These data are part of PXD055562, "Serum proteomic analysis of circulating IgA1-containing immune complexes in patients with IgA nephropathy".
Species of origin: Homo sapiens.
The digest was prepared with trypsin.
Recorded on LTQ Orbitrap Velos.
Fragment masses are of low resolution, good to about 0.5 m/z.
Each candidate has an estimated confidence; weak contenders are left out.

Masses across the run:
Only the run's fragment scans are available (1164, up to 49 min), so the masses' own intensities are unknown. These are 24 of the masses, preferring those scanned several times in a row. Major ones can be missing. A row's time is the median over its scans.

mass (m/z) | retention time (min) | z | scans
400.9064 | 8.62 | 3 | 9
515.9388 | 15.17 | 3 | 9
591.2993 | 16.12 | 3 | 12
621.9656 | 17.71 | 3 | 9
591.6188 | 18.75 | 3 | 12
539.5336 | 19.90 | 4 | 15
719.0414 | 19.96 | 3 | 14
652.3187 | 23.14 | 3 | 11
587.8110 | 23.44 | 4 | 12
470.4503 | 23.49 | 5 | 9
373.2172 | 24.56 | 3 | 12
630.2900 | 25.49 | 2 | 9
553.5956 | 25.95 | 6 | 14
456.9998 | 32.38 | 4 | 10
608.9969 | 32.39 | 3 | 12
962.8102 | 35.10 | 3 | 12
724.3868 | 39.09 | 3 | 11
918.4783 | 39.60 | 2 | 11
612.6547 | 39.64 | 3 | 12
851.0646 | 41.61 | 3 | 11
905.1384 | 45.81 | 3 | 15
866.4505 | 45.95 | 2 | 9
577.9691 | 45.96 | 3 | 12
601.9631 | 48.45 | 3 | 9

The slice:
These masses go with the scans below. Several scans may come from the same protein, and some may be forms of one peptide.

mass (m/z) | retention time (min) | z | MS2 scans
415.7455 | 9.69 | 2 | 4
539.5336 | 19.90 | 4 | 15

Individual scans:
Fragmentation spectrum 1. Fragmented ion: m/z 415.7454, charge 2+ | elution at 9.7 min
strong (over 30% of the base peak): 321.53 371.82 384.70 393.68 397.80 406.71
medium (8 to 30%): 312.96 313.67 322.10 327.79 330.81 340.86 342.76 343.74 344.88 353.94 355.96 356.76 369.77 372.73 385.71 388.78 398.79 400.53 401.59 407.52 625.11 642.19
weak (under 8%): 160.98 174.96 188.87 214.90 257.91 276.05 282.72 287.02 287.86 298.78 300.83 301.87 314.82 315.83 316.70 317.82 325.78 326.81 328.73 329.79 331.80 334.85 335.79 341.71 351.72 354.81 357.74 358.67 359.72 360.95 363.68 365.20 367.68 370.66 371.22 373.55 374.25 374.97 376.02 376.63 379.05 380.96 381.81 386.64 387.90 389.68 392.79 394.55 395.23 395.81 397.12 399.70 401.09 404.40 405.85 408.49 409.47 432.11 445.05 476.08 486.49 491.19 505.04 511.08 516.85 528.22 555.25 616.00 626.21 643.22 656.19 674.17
Annotated peaks: no ion series assigned
Candidates, best first: not identified

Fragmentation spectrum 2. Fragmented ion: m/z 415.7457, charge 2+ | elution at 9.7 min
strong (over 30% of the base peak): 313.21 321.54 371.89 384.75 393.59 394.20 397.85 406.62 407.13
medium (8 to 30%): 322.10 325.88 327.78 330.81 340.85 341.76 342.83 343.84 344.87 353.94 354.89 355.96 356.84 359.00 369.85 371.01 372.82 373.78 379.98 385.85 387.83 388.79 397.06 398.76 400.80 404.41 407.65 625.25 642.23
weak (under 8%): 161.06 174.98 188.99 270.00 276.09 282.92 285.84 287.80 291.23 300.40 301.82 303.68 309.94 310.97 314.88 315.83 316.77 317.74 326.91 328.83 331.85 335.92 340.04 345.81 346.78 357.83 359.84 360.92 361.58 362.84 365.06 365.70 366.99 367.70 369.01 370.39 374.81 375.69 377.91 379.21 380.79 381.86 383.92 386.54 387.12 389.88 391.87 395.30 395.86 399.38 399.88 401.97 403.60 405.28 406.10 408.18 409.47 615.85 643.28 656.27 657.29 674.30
Annotated peaks: {"161.06": "a2", "188.99": "b2", "276.09": "y2", "321.54": "y5^2", "406.62": "prec-H2O^2", "642.23": "y5", "643.28": "y5 M+1"}
Candidates, best first:
1. TSPLRTR: fairly high
Source protein: Immunoglobulin J chain (JCHAIN, P01591)

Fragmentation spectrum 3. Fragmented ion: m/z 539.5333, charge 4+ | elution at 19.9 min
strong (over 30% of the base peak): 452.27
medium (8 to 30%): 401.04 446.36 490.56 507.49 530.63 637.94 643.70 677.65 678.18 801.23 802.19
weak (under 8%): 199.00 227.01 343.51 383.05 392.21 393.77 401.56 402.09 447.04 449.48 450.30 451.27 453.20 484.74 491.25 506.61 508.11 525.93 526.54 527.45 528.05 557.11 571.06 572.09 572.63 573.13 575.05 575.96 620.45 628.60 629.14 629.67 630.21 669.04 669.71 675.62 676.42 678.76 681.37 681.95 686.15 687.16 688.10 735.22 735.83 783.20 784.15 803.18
Annotated peaks: {"401.04": "b7^2", "446.36": "y11-H2O^3", "452.27": "y11^3 or b4-H2O", "643.70": "y16^3", "677.65": "y11^2", "801.23": "b7", "802.19": "b7 M+1"}
Candidates, best first:
1. IIRSSEDPNEDIVERNIR: high
Source protein: Immunoglobulin J chain (JCHAIN, P01591)

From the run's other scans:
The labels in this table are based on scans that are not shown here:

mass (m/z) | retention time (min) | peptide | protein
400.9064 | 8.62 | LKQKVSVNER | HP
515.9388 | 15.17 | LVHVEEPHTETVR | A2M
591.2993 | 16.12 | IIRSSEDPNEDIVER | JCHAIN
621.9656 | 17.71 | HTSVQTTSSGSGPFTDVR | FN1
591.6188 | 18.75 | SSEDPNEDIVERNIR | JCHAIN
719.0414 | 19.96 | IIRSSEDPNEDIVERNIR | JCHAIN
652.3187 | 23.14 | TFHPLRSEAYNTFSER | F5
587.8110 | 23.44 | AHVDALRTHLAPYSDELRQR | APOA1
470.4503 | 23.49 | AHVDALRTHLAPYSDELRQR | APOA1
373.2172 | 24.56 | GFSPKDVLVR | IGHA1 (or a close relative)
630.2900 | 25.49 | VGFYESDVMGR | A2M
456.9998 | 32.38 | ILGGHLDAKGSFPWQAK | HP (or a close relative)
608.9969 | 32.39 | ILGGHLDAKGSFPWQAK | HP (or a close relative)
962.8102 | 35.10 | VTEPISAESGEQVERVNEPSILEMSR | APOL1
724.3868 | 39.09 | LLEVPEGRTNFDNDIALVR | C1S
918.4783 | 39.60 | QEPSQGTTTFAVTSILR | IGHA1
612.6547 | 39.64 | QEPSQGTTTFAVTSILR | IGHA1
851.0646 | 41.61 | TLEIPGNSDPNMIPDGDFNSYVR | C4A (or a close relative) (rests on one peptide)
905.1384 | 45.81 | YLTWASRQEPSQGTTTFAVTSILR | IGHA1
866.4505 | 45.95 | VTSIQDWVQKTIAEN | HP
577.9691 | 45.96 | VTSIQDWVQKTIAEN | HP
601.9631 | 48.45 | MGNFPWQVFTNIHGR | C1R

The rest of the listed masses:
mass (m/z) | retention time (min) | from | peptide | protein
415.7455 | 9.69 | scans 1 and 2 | TSPLRTR | JCHAIN
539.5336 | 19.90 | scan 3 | IIRSSEDPNEDIVERNIR | JCHAIN
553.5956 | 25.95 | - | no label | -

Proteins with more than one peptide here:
- Scans 2 and 3: 2 peptides of Immunoglobulin J chain (JCHAIN, P01591). These scans cover residues 44-61 and 76-82 of its 159 residues.